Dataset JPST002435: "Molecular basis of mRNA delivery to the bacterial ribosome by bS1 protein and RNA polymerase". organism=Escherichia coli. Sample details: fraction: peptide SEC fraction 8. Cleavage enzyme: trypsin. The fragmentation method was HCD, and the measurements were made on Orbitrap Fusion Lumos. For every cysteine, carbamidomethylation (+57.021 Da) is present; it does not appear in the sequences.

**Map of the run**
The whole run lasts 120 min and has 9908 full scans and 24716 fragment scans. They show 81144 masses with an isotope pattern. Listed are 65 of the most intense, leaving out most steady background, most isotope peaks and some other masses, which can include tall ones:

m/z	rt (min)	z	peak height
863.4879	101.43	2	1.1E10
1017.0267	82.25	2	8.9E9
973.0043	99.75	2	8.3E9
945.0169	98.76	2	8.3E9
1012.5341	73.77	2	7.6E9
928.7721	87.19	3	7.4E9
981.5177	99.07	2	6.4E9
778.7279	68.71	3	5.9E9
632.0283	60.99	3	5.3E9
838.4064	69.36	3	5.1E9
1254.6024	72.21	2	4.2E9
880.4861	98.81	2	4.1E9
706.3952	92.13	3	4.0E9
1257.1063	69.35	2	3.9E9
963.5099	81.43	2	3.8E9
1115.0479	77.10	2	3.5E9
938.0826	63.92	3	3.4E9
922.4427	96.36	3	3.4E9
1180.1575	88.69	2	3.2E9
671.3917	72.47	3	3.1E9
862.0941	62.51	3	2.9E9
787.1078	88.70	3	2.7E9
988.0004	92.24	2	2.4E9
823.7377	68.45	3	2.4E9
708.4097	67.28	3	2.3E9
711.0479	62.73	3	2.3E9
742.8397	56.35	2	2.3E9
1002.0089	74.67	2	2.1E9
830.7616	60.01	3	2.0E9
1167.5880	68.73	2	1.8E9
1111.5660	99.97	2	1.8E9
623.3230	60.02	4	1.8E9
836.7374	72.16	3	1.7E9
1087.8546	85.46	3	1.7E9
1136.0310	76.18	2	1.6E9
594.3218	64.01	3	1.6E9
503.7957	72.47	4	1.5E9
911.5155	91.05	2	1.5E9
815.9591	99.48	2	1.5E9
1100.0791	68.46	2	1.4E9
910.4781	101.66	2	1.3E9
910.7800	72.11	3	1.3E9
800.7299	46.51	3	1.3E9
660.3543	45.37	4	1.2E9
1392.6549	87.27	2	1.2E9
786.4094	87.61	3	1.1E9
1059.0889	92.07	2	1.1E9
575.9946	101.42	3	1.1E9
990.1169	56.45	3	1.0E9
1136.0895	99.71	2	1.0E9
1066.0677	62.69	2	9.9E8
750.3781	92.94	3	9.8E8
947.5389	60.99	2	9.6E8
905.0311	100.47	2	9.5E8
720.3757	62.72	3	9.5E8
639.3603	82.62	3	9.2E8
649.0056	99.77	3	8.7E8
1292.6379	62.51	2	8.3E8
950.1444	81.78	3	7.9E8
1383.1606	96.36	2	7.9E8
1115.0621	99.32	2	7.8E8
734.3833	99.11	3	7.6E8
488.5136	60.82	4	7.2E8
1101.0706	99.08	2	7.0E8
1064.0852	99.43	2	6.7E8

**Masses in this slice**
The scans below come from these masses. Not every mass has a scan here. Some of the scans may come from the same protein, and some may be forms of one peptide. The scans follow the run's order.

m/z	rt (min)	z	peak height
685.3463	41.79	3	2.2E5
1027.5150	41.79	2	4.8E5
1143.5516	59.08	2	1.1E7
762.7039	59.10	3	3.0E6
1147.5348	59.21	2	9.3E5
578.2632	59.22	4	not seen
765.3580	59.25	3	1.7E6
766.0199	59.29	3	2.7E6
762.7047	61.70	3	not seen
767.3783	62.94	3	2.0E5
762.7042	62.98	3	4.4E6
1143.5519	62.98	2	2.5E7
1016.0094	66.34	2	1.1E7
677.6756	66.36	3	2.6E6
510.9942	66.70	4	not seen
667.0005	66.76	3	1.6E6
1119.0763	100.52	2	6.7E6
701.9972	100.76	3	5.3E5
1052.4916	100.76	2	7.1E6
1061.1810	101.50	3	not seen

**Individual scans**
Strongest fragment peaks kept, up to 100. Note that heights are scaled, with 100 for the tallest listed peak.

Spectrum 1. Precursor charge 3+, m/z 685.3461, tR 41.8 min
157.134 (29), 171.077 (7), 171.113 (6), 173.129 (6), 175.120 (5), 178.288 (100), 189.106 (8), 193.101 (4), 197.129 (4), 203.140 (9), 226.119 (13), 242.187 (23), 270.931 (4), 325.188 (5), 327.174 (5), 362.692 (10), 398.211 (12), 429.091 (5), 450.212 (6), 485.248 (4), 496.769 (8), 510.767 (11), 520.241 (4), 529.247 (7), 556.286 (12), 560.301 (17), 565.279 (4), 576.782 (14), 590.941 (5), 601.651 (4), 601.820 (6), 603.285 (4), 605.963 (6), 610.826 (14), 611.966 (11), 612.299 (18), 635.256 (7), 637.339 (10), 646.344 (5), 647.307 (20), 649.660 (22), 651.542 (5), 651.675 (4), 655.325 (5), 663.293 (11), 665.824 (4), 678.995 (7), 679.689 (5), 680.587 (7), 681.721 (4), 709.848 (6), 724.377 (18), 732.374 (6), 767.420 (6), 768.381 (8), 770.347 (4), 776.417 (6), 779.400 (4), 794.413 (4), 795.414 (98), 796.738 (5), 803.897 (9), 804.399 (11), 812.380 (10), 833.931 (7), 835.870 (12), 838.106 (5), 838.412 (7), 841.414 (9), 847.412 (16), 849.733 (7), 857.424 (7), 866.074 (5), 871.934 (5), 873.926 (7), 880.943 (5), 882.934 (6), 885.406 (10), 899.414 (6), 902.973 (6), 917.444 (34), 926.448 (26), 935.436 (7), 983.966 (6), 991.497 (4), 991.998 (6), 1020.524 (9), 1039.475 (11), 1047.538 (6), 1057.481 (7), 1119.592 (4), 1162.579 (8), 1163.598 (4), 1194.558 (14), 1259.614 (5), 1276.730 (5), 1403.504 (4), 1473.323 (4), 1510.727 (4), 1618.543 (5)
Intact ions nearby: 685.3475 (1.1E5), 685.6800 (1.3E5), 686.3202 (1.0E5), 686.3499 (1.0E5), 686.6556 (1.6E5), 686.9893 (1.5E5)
Ranking:
  RAAGEAPAAPQVTAEDASASLA (confidence 99%)
Assigned peaks: b9 (795.414) | b20-H2O^2+ (917.444) | b20^2+ (926.448) | b8 (724.377) | b12^2+ (560.301) | b18^2+ (847.412) | b13^2+ (610.826) | b9^2+ (398.211) | b6 (556.286) | b17^2+ M+1 (804.399) | b11^2+ (510.767) | b8^2+ (362.692) | b14-H2O^2+ (637.339) | y2 (203.140) | b17^2+ (803.897) | b11 (1020.524) | b16^2+ (768.381) | b19-H2O^2+ (873.926) | b18-H2O^2+ (838.412) | y10 (935.436) | b13-H2O^2+ (601.820) | a9 (767.420) | b19^2+ (882.934) | b14^2+ (646.344) | y13 (1259.614) | PQV internal (325.188) | b7^2+ (327.174) | b5 (485.248) | b12 (1119.592)

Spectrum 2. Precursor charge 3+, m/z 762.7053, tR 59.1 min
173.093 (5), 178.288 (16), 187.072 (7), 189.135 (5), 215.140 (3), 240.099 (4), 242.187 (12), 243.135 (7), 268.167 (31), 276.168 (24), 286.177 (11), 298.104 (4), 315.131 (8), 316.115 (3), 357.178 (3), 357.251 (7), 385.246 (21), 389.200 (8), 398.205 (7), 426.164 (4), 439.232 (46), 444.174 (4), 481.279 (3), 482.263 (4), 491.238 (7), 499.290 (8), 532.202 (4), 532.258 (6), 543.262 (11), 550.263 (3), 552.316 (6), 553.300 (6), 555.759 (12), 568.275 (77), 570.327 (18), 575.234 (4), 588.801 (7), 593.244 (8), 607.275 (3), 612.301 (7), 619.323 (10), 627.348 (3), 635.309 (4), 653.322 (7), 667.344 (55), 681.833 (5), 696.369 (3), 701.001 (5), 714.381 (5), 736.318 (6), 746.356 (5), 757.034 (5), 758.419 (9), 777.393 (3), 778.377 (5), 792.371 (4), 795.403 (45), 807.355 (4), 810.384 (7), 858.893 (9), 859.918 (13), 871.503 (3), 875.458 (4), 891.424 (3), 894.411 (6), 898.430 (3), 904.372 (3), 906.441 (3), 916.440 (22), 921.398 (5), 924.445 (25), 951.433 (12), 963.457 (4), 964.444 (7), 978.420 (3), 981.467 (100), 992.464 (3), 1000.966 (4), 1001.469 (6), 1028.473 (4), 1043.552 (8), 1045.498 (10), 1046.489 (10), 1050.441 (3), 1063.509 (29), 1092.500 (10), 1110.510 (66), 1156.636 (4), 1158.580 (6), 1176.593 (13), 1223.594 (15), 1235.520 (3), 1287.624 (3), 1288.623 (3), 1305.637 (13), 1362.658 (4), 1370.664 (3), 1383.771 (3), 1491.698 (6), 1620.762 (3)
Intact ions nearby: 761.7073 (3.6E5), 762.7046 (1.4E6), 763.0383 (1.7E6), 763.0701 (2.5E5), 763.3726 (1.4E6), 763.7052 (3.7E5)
Ranking:
  ATIVNAGSSDFLEGEQVEYSR[Methyl] (confidence 90%)
Assigned peaks: y8 (981.467) | y4 (568.275) | y9 (1110.510) | y5 (667.344) | y3 (439.232) | y6 (795.403) | b3-H2O (268.167) | b11 (1063.509) | y7 (924.445) | y2 (276.168) | b10 (916.440) | b4 (385.246) | b6 (570.327) | y10 (1223.594) | b12 (1176.593) | b13 (1305.637) | y9^2+ (555.759) | y17^2+ (951.433) | b3 (286.177) | b11-H2O (1045.498) | y9-H2O (1092.500) | b11-NH3 (1046.489) | y15^2+ (858.893) | b5 (499.290) | GEQ internal (315.131) | y6-H2O^2+ (389.200) | EG internal (187.072) | a4 (357.251) | LE internal (243.135) | y10^2+ (612.301) | y6^2+ (398.205) | y8-NH3 (964.444) | y8^2+ (491.238) | b12-H2O (1158.580) | b6-H2O (552.316) | y18^2+ M+1 (1001.469) | b15 (1491.698) | b6-NH3 (553.300) | y16^2+ (894.411) | y6-NH3 (778.377) | y1 (189.135) | p-NH3^3+ (757.034) | b8 (714.381) | b2 (173.093) | y8-H2O (963.457) | b5-NH3 (482.263) | EGE-H2O internal (298.104) | EGEQ internal (444.174) | y18^2+ (1000.966) | b14 (1362.658) | b10-H2O (898.430) | b13-H2O M+1 (1288.623) | y11 (1370.664) | TI internal (215.140) | b5-H2O (481.279) | b13-H2O (1287.624) | y7-H2O (906.441) | EGE internal (316.115) | b7 (627.348) | EQV internal (357.178) | b8-H2O (696.369) | y6-H2O (777.393) | y4-H2O (550.263)

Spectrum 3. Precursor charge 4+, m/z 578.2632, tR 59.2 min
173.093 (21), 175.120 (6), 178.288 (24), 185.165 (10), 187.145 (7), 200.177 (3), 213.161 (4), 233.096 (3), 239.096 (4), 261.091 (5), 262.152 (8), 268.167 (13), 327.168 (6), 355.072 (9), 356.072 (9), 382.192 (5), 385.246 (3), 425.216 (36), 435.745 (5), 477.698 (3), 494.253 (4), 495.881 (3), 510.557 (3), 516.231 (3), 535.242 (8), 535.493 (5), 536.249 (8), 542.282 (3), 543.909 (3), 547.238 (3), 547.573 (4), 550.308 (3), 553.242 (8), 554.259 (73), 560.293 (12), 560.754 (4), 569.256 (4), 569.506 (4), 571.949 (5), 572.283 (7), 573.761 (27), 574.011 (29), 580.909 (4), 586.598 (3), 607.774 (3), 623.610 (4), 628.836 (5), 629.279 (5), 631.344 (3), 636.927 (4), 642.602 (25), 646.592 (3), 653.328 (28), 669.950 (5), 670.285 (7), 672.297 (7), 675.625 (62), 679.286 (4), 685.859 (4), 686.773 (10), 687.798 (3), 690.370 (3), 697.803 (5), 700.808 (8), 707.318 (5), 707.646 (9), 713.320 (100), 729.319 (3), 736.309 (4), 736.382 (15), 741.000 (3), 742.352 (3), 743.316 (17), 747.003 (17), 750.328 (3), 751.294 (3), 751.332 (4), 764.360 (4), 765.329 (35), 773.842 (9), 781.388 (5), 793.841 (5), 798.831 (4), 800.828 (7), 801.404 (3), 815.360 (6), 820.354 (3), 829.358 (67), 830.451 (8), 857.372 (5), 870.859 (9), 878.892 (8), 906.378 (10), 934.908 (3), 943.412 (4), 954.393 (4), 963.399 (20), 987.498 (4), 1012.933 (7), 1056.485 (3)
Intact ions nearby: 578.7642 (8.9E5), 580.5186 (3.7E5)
Compared with scan 2, this peptide measures about 23.93 Da heavier. Shared peaks include that scan's b2 and b4. Moved by the same mass, divided by the ion's charge: scan 2's y15^2+ to 870.859, y16^2+ to 906.378, y17^2+ to 963.399, y18^2+ to 1012.933.
Ranking:
  ATIVNAGSSDFLEGEQVEYSR plus a calcium ion in place of two protons (+37.947 Da), site not determined (confidence 90%)
Assigned peaks: y4 (554.259) | y3 (425.216) | p-NH3^4+ (574.011) | y5 (653.328) | p-H2O^4+ (573.761) | b2 (173.093) | y17^2+ (963.399) | b3-H2O (268.167) | y16^2+ (906.378) | y15^2+ (870.859) | y4-H2O (536.249) | y19^4+ (535.242) | y2 (262.152) | y18^2+ (1012.933) | y5^2+ (327.168) | y1 (175.120) | y19^4+ M+1 (535.493) | y6 (781.388) | y6-H2O^2+ (382.192) | y6-NH3 (764.360) | y13^2+ (798.831) | b10 (954.393) | b4 (385.246)

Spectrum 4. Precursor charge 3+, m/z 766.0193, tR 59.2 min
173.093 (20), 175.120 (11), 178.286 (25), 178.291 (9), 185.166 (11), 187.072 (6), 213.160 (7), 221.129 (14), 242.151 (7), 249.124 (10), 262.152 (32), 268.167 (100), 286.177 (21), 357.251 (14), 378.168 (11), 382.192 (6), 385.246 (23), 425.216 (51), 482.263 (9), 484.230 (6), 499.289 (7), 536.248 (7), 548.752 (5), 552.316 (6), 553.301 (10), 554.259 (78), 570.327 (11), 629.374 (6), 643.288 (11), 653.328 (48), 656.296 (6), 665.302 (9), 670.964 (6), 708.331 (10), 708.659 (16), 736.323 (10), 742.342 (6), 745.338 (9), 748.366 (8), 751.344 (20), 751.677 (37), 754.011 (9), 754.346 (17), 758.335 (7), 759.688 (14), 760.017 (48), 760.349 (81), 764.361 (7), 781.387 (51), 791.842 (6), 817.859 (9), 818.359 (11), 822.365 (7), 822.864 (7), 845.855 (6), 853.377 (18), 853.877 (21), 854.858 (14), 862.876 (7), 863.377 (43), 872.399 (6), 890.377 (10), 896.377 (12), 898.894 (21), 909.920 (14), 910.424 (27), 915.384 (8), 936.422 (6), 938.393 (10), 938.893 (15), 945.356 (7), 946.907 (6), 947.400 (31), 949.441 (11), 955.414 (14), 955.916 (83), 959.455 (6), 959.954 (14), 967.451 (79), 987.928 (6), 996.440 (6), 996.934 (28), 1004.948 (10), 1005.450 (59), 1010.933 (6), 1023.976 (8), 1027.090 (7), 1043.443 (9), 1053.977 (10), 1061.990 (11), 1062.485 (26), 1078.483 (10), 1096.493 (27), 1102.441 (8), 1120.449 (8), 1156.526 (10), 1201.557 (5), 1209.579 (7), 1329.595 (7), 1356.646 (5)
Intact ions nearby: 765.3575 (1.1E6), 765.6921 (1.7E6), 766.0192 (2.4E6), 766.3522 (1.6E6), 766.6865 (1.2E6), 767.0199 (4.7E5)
Compared with scan 2, the neutral mass is about 9.94 Da heavier. Recurring here: that scan's b2, b3, b4, b5 and b6.
Ranking:
  ATIVNAGSSDFLEGEQVEYSR with an aluminium ion in place of three protons (+23.958 Da) (unlocalised) (confidence 90%)
Assigned peaks: b3-H2O (268.167) | p-NH3^3+ (760.349) | y8 (967.451) | y4 (554.259) | y6 (781.387) | y3 (425.216) | y5 (653.328) | p-H2O^3+ (760.017) | y2 (262.152) | y17-H2O^2+ (947.400) | y18-H2O^2+ (996.934) | y7 (910.424) | y9 (1096.493) | y19^2+ (1062.485) | b4 (385.246) | b3 (286.177) | b2 (173.093) | y19^3+ (708.659) | a4 (357.251) | y15-H2O^2+ (854.858) | y1 (175.120) | y8-H2O (949.441) | IV-CO internal (185.166) | b6 (570.327) | y19-NH3^2+ (1053.977) | y16-H2O^2+ (890.377) | b6-NH3 (553.301) | y9-H2O (1078.483) | b5-NH3 (482.263) | y6-NH3 (764.361) | y4-H2O (536.248) | b13 (1329.595) | IV internal (213.160) | y10 (1209.579) | b5 (499.289) | y8^2+ (484.230) | y6-H2O^2+ (382.192) | EG internal (187.072) | b6-H2O (552.316) | y18^3+ (670.964) | y13^2+ (791.842) | y20^3+ (742.342) | y9^2+ (548.752) | y11 (1356.646)

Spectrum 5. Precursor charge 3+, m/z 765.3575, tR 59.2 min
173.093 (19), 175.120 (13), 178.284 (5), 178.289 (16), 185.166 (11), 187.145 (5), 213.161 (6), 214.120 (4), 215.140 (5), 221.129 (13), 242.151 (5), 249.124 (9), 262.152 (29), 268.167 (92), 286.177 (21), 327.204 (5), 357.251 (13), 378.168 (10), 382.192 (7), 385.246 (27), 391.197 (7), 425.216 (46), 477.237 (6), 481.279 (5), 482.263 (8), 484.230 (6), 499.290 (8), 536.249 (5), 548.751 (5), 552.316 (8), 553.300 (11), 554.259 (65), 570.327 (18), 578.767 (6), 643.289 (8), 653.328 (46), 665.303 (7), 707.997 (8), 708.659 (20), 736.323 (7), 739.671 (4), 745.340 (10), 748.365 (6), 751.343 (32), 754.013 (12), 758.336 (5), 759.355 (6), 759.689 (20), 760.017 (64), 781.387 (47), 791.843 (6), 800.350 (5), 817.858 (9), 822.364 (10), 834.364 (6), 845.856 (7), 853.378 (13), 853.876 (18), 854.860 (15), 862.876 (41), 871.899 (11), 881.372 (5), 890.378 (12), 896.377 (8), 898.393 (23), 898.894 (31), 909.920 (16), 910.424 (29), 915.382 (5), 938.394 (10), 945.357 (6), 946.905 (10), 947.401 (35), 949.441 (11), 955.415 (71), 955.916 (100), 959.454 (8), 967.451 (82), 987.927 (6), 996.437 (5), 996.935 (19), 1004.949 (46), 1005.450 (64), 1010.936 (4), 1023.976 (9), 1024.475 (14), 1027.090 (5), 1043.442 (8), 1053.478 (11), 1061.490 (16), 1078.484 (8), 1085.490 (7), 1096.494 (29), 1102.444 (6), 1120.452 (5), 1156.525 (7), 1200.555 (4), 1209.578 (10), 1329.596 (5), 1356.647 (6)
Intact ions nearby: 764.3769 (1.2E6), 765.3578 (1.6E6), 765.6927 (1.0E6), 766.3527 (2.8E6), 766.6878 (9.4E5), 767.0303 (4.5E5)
Compared with scan 4, the neutral mass is about 1.99 Da lighter. The peaks in common include scan 4's y6, y7, y8, y8^2+, y9, y9^2+, y10 and y11. Moved by the same mass, divided by the ion's charge: that scan's y19^2+ to 1061.490, y19^3+ to 707.997.
Ranking:
  ATIVNAGSSDFLEGEQVEYSR and a sodium ion in place of a proton (+21.982 Da), position not fixed by the fragments (confidence 90%)
Assigned peaks: y17^2+ M+1 (955.916) | b3-H2O (268.167) | y8 (967.451) | y17^2+ (955.415) | y4 (554.259) | y18^2+ M+1 (1005.450) | y6 (781.387) | y18^2+ (1004.949) | y5 (653.328) | y3 (425.216) | y15^2+ (862.876) | y16^2+ M+1 (898.894) | y7 (910.424) | y9 (1096.494) | y2 (262.152) | b4 (385.246) | y16^2+ (898.393) | b3 (286.177) | p-NH3^3+ (759.689) | b2 (173.093) | y15-H2O^2+ (853.876) | b6 (570.327) | y19^2+ (1061.490) | a4 (357.251) | y1 (175.120) | y8-H2O (949.441) | IV-CO internal (185.166) | b6-NH3 (553.300) | y17-NH3^2+ (946.905) | y10 (1209.578) | y19^3+ (707.997) | b5 (499.290) | y9-H2O (1078.484) | b5-NH3 (482.263) | b6-H2O (552.316) | y6-H2O^2+ (382.192) | b11 (1085.490) | y6^2+ (391.197) | IV internal (213.161) | y8^2+ (484.230) | y11 (1356.647) | p-H2O^3+ (759.355) | y14^2+ (834.364) | y18-NH3^2+ (996.437) | y9^2+ (548.751) | y4-H2O (536.249) | TI internal (215.140) | b5-H2O (481.279) | TI-CO internal (187.145) | IVN internal (327.204) | VN internal (214.120)

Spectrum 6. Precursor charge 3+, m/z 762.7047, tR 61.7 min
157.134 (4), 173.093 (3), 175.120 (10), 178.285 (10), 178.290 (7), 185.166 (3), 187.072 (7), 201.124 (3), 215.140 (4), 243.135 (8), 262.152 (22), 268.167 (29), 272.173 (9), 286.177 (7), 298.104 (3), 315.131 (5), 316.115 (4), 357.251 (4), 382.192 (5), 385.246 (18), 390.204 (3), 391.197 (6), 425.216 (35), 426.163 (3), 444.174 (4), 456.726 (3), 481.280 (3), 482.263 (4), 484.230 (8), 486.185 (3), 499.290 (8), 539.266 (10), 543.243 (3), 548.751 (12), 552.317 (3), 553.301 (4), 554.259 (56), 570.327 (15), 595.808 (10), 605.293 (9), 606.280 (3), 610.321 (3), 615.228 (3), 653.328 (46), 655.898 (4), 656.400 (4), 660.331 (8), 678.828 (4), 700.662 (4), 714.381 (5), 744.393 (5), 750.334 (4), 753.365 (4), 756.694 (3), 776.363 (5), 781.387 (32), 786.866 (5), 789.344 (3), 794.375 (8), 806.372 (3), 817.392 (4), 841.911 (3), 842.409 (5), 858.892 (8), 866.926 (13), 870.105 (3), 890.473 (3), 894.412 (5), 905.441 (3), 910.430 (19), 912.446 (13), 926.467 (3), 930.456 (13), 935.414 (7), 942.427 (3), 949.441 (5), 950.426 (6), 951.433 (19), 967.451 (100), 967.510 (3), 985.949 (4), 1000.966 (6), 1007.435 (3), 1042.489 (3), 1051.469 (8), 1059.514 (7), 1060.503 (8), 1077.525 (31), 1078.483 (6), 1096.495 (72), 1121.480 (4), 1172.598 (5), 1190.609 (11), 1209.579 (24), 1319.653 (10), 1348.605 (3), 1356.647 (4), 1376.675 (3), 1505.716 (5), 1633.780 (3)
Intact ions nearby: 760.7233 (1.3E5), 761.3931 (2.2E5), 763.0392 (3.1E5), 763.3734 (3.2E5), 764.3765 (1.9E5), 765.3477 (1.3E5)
Ranking: none found

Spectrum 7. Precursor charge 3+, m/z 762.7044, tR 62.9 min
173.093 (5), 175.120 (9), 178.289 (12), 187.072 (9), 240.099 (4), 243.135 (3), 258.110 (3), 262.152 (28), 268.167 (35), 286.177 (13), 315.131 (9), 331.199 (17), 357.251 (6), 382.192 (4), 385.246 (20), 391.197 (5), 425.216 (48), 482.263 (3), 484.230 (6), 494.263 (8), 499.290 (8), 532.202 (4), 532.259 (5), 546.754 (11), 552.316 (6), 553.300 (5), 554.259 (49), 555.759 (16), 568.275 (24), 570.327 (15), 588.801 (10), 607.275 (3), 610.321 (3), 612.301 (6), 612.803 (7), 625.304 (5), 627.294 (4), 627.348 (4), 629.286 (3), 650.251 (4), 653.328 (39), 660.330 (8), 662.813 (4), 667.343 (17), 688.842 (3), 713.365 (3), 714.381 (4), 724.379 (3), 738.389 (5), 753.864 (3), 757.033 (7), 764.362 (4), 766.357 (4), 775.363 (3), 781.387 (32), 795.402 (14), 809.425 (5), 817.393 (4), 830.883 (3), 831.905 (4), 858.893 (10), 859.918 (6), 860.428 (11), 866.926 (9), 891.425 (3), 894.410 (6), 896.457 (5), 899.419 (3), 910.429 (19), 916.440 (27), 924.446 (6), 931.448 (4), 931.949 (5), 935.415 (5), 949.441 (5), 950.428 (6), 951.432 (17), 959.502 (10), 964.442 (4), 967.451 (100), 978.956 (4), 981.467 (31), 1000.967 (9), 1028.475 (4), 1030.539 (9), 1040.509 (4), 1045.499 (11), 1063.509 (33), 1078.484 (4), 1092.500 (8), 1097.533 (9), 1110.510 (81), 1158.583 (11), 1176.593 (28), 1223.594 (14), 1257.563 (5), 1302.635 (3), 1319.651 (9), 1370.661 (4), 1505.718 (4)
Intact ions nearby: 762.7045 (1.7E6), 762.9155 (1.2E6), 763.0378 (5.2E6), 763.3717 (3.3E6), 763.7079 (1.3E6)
Same precursor as scan 2, but 4 min later. A modification may sit on another residue here, which would move the fragments between the two sites. Recurring here: that scan's y9^2+, y10, y10^2+, y11, y15^2+, y16^2+, y17^2+ and y18^2+.
Ranking:
  ATIVNAGSSDFLE[Methyl]GEQVEYSR (confidence 90%)
Assigned peaks: y8 (967.451) | y9 (1110.510) | y4 (554.259) | y3 (425.216) | y5 (653.328) | b3-H2O (268.167) | b11 (1063.509) | y6 (781.387) | b12 (1176.593) | y2 (262.152) | b10 (916.440) | b4 (385.246) | y7 (910.429) | y17^2+ (951.432) | y9^2+ (555.759) | b6 (570.327) | y10 (1223.594) | b3 (286.177) | b11-H2O (1045.499) | b12-H2O (1158.583) | y9-H2O^2+ (546.754) | y15^2+ (858.893) | GEQ internal (315.131) | b13 (1319.651) | y1 (175.120) | GE internal (187.072) | y18^2+ (1000.967) | y9-H2O (1092.500) | b5 (499.290) | p-NH3^3+ (757.033) | y10^2+ M+1 (612.803) | y8^2+ (484.230) | y8-NH3 (950.428) | a4 (357.251) | b6-H2O (552.316) | y10^2+ (612.301) | y16^2+ (894.410) | y6^2+ (391.197) | b6-NH3 (553.300) | b2 (173.093) | y8-H2O (949.441) | y6-H2O^2+ (382.192) | b8 (714.381) | y11 (1370.661) | EQ-H2O internal (240.099) | b15 (1505.718) | b7 (627.348) | y6-NH3 (764.362) | b13-NH3 (1302.635) | b5-NH3 (482.263) | b7-NH3 (610.321) | b10-NH3 (899.419) | EQ internal (258.110)

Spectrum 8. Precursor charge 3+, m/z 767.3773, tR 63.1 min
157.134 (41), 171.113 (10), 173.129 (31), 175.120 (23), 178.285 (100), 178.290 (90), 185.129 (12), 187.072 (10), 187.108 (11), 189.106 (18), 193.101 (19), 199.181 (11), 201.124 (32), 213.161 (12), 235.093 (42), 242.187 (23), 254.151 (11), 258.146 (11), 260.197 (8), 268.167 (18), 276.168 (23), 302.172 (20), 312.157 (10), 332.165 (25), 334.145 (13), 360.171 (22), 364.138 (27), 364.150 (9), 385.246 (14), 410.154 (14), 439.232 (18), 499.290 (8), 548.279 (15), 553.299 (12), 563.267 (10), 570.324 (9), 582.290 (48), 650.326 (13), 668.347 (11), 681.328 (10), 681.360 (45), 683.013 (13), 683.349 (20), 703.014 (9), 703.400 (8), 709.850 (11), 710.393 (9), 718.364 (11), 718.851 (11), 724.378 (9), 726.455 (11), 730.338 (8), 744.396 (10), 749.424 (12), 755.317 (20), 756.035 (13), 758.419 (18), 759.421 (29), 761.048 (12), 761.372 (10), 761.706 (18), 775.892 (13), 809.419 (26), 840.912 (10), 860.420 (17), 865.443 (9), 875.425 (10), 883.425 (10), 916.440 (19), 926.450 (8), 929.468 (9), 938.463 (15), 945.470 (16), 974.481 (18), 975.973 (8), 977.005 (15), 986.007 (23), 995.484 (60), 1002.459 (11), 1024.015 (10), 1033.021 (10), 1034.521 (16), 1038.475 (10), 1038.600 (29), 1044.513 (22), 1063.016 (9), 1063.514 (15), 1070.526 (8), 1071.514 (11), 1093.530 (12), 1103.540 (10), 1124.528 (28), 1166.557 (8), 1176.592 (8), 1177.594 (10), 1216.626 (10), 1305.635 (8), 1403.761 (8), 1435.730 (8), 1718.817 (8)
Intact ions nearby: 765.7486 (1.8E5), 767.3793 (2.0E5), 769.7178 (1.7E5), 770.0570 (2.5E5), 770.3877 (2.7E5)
Against scan 2, the neutral mass is about 14.02 Da heavier. Shared peaks include that scan's b5, b6, b10, b11, b12, b13, y2 and y3. Shifted by that mass: that scan's y4 to 582.290, y5 to 681.360, y6 to 809.419, y7 to 938.463, y8 to 995.484.
Ranking:
  ATIVNAGSSDFLEGEQVE[Methyl]YSR[Methyl] (confidence 90%)
Assigned peaks: y8 (995.484) | y4 (582.290) | y5 (681.360) | y9 (1124.528) | y6 (809.419) | y2 (276.168) | b10 (916.440) | y3 (439.232) | p-NH3^3+ (761.706) | b3-H2O (268.167) | b11 (1063.514) | y7 (938.463) | b4 (385.246) | b6-NH3 (553.299) | b12 M+1 (1177.594) | p-H2O^3+ (761.372) | b6 (570.324) | b13 (1305.635) | b12 (1176.592) | b17 (1718.817) | b5 (499.290)

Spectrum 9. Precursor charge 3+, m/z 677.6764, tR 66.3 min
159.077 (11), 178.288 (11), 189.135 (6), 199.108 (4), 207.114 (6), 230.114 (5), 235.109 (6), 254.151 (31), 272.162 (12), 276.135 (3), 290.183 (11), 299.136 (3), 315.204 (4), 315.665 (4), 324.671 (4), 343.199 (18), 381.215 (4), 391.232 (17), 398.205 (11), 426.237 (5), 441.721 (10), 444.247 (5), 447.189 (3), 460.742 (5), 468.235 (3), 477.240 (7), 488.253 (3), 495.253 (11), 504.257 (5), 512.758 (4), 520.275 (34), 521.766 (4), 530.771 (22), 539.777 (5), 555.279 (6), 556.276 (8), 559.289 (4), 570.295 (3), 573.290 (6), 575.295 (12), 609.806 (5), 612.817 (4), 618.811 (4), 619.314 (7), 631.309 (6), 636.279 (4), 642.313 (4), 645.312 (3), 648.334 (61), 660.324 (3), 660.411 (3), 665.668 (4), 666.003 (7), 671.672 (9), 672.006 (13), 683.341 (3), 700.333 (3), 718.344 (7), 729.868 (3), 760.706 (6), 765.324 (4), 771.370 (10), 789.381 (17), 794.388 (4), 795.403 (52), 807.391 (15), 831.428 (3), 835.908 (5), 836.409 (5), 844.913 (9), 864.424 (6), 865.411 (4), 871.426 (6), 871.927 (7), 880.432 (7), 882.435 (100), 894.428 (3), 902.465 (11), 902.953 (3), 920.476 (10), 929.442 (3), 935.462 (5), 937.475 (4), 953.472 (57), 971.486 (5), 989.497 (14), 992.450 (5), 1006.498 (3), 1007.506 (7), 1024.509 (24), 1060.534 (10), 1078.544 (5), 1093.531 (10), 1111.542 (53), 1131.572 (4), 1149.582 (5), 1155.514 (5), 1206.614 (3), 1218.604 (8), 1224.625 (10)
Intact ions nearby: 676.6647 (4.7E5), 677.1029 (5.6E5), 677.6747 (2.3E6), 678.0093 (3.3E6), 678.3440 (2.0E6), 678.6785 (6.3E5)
Ranking:
  ASLATESFISAASFQETTR[Methyl] (confidence 90%)
Assigned peaks: y7 (882.435) | y5 (648.334) | y8 (953.472) | y10 (1111.542) | y6 (795.403) | y4 (520.275) | b3-H2O (254.151) | y9 (1024.509) | b4 (343.199) | b8-H2O (789.381) | y3 (391.232) | b8 (807.391) | b10-H2O (989.497) | p-NH3^3+ (672.006) | b3 (272.162) | b2 (159.077) | y6^2+ (398.205) | b9-H2O (902.465) | y2 (290.183) | y10-H2O (1093.531) | b9 (920.476) | y11 (1224.625) | b11-H2O (1060.534) | y7^2+ (441.721) | p-H2O^3+ (671.672) | y15^2+ (844.913) | y10^2+ (556.276) | b13-H2O (1218.604) | y8^2+ (477.240) | y16-NH3^2+ (871.927) | y16^2+ (880.432) | b10 (1007.506) | y5-NH3 (631.309) | SF internal (235.109) | SF-CO internal (207.114) | b6 (573.290) | b6-H2O (555.279) | y16-H2O^2+ (871.426) | y7-H2O (864.424) | y1 (189.135) | y15-H2O^2+ M+1 (836.409) | b5-H2O (426.237) | b5 (444.247) | b11 (1078.544) | SAA internal (230.114) | y8-H2O (935.462) | y15-H2O^2+ (835.908) | b12 (1149.582) | y18-H2O^2+ (971.486) | y5^2+ (324.671) | y7-NH3 (865.411) | y11^2+ (612.817) | b7-H2O (642.313) | y9^2+ (512.758) | a4 (315.204) | y5-H2O^2+ (315.665) | y14^2+ (794.388) | b12-H2O (1131.572) | y9-H2O (1006.498) | y11-H2O (1206.614) | b7 (660.324) | y8-H2O^2+ (468.235) | y13^2+ (729.868) | FQ internal (276.135)

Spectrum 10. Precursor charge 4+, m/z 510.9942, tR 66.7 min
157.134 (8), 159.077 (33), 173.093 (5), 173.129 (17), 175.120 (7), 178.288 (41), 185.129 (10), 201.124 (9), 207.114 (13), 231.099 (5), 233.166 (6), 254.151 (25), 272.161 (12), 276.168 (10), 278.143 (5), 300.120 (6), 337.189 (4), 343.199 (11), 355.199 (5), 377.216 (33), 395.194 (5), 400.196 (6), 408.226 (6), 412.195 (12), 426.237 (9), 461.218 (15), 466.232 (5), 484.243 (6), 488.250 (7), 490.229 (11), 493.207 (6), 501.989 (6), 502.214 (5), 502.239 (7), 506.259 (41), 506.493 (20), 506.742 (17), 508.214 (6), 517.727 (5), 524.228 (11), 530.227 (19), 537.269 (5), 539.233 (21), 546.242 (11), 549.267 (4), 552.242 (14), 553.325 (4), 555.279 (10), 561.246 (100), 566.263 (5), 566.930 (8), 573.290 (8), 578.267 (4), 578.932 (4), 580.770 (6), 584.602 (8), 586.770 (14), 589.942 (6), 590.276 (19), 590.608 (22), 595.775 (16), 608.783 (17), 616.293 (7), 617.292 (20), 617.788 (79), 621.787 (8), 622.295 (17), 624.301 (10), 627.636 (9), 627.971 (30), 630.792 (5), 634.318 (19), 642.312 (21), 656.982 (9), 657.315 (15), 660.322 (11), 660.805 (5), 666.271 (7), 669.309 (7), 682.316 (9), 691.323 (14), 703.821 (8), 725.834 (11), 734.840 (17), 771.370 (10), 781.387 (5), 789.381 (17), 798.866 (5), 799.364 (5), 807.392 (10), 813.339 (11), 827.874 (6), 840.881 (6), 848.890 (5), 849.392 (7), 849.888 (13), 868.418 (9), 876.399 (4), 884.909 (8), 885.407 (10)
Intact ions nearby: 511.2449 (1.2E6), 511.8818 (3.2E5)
Ranking: no reliable match

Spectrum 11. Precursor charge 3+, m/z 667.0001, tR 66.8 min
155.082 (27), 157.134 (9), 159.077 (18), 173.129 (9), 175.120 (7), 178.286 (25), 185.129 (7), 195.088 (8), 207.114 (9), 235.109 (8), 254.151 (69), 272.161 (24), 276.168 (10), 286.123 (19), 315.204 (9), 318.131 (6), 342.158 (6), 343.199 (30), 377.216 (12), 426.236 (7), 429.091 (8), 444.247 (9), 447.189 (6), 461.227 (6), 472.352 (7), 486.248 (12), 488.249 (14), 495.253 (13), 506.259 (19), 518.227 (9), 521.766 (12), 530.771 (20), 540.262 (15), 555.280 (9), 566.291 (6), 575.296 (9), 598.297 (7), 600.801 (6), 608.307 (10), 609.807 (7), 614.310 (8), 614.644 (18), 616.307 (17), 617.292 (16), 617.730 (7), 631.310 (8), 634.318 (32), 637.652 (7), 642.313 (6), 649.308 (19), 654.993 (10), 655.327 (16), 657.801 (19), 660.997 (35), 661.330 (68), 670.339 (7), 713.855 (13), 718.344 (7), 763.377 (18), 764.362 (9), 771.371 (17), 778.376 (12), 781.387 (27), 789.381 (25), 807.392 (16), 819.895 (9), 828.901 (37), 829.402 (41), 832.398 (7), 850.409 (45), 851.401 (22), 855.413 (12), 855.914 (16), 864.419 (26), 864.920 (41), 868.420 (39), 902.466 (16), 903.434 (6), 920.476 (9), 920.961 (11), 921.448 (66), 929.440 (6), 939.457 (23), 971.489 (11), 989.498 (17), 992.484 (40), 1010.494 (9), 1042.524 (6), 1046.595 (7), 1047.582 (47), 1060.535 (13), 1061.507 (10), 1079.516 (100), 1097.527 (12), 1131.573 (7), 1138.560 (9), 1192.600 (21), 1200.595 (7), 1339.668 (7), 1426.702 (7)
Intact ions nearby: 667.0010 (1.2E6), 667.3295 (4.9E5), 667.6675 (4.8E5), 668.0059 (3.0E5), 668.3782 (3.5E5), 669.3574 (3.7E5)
Compared with scan 9, this peptide measures about 32.03 Da lighter. Shared peaks include that scan's b2, b3, b4, b5, b8 and b9. Shifted by that mass, divided by the ion's charge: that scan's y10 to 1079.516, y10^2+ to 540.262, y11 to 1192.600, y13^2+ to 713.855, y14^2+ to 778.376.
Ranking:
  ASLATESFIS[Dehydrated]AASFQETTR (confidence 75%)
  ASLATESFISAAS[Dehydrated]FQETTR (confidence 15%)
Assigned peaks under the best match: y10 (1079.516) | b3-H2O (254.151) | p-NH3^3+ (661.330) | y8-H2O (921.448) | y7-H2O (850.409) | y15^2+ M+1 (829.402) | y16^2+ M+1 (864.920) | y9-H2O (992.484) | y7 (868.420) | y15^2+ (828.901) | p-H2O^3+ (660.997) | y5 (634.318) | b4 (343.199) | y6 (781.387) | y16^2+ (864.419) | b8-H2O (789.381) | b3 (272.161) | y8 (939.457) | y7-NH3 (851.401) | y11 (1192.600) | y4 (506.259) | y6-H2O (763.377) | b2 (159.077) | b10 (989.498) | y5-H2O (616.307) | y16-H2O^2+ M+1 (855.914) | b8 (807.392) | y5-NH3 (617.292) | b9-H2O (902.466) | y10^2+ (540.262) | y4-H2O (488.249) | y13^2+ (713.855) | b11 (1060.535) | y16-H2O^2+ (855.413) | y3 (377.216) | y14^2+ (778.376) | y17^2+ (920.961) | b10-H2O (971.489) | y10-H2O (1061.507) | y2 (276.168) | SF-CO internal (207.114) | y9 (1010.494) | b6-H2O (555.280) | y6-NH3 (764.362) | y15-H2O^2+ (819.895) | b9 (920.476) | a4 (315.204) | LA-CO internal (157.134) | b5 (444.247) | SF internal (235.109) | y17^3+ (614.310) | y1 (175.120) | b5-H2O (426.236) | y12 (1339.668) | y13 (1426.702) | LA internal (185.129) | y12^2+ (670.339) | b13-H2O (1200.595) | b12 (1131.573) | y8-H2O^2+ (461.227) | b7-H2O (642.313) | b11-H2O (1042.524) | TES internal (318.131)

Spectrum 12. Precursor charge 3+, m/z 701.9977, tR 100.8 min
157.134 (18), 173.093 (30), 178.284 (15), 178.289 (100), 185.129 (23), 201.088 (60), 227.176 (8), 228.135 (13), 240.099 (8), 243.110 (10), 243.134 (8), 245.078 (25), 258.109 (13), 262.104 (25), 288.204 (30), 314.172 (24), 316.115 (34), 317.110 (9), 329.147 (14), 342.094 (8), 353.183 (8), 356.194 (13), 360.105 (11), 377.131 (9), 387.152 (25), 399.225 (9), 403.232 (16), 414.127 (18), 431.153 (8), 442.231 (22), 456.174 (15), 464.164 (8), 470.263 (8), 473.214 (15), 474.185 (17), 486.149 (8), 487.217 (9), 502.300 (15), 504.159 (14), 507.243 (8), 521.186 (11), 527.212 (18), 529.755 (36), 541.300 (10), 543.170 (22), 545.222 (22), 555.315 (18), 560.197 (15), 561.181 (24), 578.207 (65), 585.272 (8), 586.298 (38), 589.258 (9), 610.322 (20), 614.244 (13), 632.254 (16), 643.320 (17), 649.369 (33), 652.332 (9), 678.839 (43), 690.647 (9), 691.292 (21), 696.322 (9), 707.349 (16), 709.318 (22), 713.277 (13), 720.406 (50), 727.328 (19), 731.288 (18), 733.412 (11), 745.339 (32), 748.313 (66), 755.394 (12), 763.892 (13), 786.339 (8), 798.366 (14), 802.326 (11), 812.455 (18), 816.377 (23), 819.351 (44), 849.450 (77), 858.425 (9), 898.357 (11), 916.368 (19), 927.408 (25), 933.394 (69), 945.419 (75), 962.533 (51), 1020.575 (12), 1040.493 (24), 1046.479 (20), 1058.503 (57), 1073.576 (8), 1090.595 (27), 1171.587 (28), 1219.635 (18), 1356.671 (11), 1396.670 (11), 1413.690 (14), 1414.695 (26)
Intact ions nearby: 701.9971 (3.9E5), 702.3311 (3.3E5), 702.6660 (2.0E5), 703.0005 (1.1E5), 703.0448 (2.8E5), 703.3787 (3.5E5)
Ranking:
  AEDASASLAELLNAGLGGSDNE (confidence 99%)
Assigned peaks: b10 (945.419) | y10 (933.394) | y8 (748.313) | y6 (578.207) | b2 (201.088) | b11 (1058.503) | y9 (819.351) | b3 (316.115) | b8 (745.339) | a2 (173.093) | b12 (1171.587) | b4 (387.152) | y2 (262.104) | y2-NH3 (245.078) | b10-H2O (927.408) | b11-H2O (1040.493) | y6-NH3 (561.181) | LAE internal (314.172) | LA internal (185.129) | b9 (816.377) | b6 (545.222) | y7 (691.292) | y11 (1046.479) | y10-NH3 (916.368) | b8-H2O (727.328) | LA-CO internal (157.134) | b6-H2O (527.212) | y8-NH3 (731.288) | b5 (474.185) | b7 (632.254) | y6-H2O (560.197) | b5-H2O (456.174) | y5-NH3 (504.159) | b15 (1413.690) | b9-H2O (798.366) | b7-H2O (614.244) | LNAG internal (356.194) | LN internal (228.135) | b14 (1356.671) | y9-NH3 (802.326) | b15-NH3 (1396.670) | y3-NH3 (360.105) | y5 (521.186) | NAG internal (243.110) | p-NH3^3+ (696.322) | SDN internal (317.110) | y3 (377.131) | LL internal (227.176) | y4 (464.164) | EL internal (243.134) | ELLN internal (470.263)

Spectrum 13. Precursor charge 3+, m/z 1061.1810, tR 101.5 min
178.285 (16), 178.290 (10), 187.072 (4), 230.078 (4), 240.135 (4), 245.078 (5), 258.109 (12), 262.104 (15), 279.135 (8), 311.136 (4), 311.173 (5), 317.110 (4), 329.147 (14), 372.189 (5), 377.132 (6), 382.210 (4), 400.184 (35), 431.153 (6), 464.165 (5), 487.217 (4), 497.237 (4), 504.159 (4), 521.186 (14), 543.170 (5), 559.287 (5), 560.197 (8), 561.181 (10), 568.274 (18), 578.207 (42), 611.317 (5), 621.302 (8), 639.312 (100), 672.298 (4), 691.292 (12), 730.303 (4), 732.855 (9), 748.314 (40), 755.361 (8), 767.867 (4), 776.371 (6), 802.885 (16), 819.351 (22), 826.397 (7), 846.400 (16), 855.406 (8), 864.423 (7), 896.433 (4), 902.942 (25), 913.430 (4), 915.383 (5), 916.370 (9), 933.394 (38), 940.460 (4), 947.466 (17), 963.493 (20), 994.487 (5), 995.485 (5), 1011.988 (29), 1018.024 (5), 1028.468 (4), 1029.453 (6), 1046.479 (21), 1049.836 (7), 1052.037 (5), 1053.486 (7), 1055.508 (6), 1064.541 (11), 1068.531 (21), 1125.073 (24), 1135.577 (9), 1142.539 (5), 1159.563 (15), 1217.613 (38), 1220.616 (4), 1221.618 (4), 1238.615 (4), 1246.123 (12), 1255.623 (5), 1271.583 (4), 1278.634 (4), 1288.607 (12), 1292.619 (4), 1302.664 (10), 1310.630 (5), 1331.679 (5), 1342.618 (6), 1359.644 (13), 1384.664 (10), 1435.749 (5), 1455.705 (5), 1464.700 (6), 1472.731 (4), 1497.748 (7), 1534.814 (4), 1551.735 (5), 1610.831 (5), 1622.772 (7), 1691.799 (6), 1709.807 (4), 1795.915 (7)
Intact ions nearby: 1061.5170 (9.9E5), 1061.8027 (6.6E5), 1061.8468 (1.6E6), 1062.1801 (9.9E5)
Against scan 12, this peptide measures about 1077.55 Da heavier. The peaks in common include that scan's y4, y5, y6, y7, y8, y9, y10 and y11. Moved by the same mass: scan 12's b2 to 1278.634 (b14 here), b4 to 1464.700 (b16 here), b5 to 1551.735 (b17 here), b6 to 1622.772 (b18 here), b7 to 1709.807 (b19 here).
Ranking:
  AAGEAPAAPQVTAE[Methyl]DASASLAELLNAGLGGSDNE (confidence 85%)
Assigned peaks: b8 (639.312) | y6 (578.207) | y8 (748.314) | y10 (933.394) | b5 (400.184) | y9 (819.351) | y11 (1046.479) | b11 (963.493) | b7 (568.274) | y2 (262.104) | y12 (1159.563) | b4 (329.147) | y5 (521.186) | y14 (1359.644) | AGE internal (258.109) | y7 (691.292) | y13 (1288.607) | b12 (1064.541) | y6-NH3 (561.181) | y10-NH3 (916.370) | b13 (1135.577) | b8-H2O (621.302) | y6-H2O (560.197) | b10 (864.423) | b18 (1622.772) | p-NH3^3+ (1055.508) | y3 (377.132) | b19-H2O (1691.799) | y11-NH3 (1029.453) | b16 (1464.700) | y14-NH3 (1342.618) | y4 (464.165) | a5 (372.189) | b17 (1551.735) | a8 (611.317) | y10-H2O (915.383) | APAA internal (311.173) | y12-NH3 (1142.539) | y2-NH3 (245.078) | y15-NH3 (1455.705) | y5-NH3 (504.159) | y15 (1472.731) | b14 (1278.634) | y13-NH3 (1271.583) | DN internal (230.078) | y11-H2O (1028.468) | APA internal (240.135) | y8-H2O (730.303) | b4-H2O (311.136) | b6 (497.237) | SDN internal (317.110) | GE internal (187.072) | b19 (1709.807)

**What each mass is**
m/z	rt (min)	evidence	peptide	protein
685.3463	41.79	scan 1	RAAGEAPAAPQVTAEDASASLA	rpoC
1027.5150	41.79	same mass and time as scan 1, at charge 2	RAAGEAPAAPQVTAEDASASLA	rpoC
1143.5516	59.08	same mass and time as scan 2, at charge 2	ATIVNAGSSDFLEGEQVEYSR[Methyl]	rpoC
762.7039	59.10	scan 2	ATIVNAGSSDFLEGEQVEYSR[Methyl]	rpoC
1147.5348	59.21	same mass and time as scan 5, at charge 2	ATIVNAGSSDFLEGEQVEYSR with a sodium ion in place of a proton (+21.982 Da); the site is not settled	rpoC
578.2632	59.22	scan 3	ATIVNAGSSDFLEGEQVEYSR with a calcium ion in place of two protons (+37.947 Da); the site is not settled	rpoC
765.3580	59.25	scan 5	ATIVNAGSSDFLEGEQVEYSR plus a sodium ion in place of a proton (+21.982 Da), site not determined	rpoC
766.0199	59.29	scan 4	ATIVNAGSSDFLEGEQVEYSR, carrying an aluminium ion in place of three protons (+23.958 Da) at an undetermined site	rpoC
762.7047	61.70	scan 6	unlabelled	-
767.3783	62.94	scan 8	ATIVNAGSSDFLEGEQVE[Methyl]YSR[Methyl]	rpoC
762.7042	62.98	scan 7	ATIVNAGSSDFLE[Methyl]GEQVEYSR	rpoC
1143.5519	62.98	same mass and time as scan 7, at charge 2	ATIVNAGSSDFLE[Methyl]GEQVEYSR	rpoC
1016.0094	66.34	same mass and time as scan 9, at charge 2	ASLATESFISAASFQETTR[Methyl]	rpoC
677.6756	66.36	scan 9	ASLATESFISAASFQETTR[Methyl]	rpoC
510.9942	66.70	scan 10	unlabelled	-
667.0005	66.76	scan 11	ASLATESFIS[Dehydrated]AASFQETTR (site uncertain)	rpoC
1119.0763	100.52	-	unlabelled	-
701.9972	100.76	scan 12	AEDASASLAELLNAGLGGSDNE	rpoC
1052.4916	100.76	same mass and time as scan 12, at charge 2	AEDASASLAELLNAGLGGSDNE	rpoC
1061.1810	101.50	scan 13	AAGEAPAAPQVTAE[Methyl]DASASLAELLNAGLGGSDNE	rpoC

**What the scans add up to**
- Scans 1, 2, 3, 4, 5, 7, 8, 9, 11, 12 and 13: 5 peptides of DNA-directed RNA polymerase subunit beta' (rpoC, P0A8T8). These scans cover residues 1264-1284, 1312-1330 and 1373-1407 of its 1407 residues.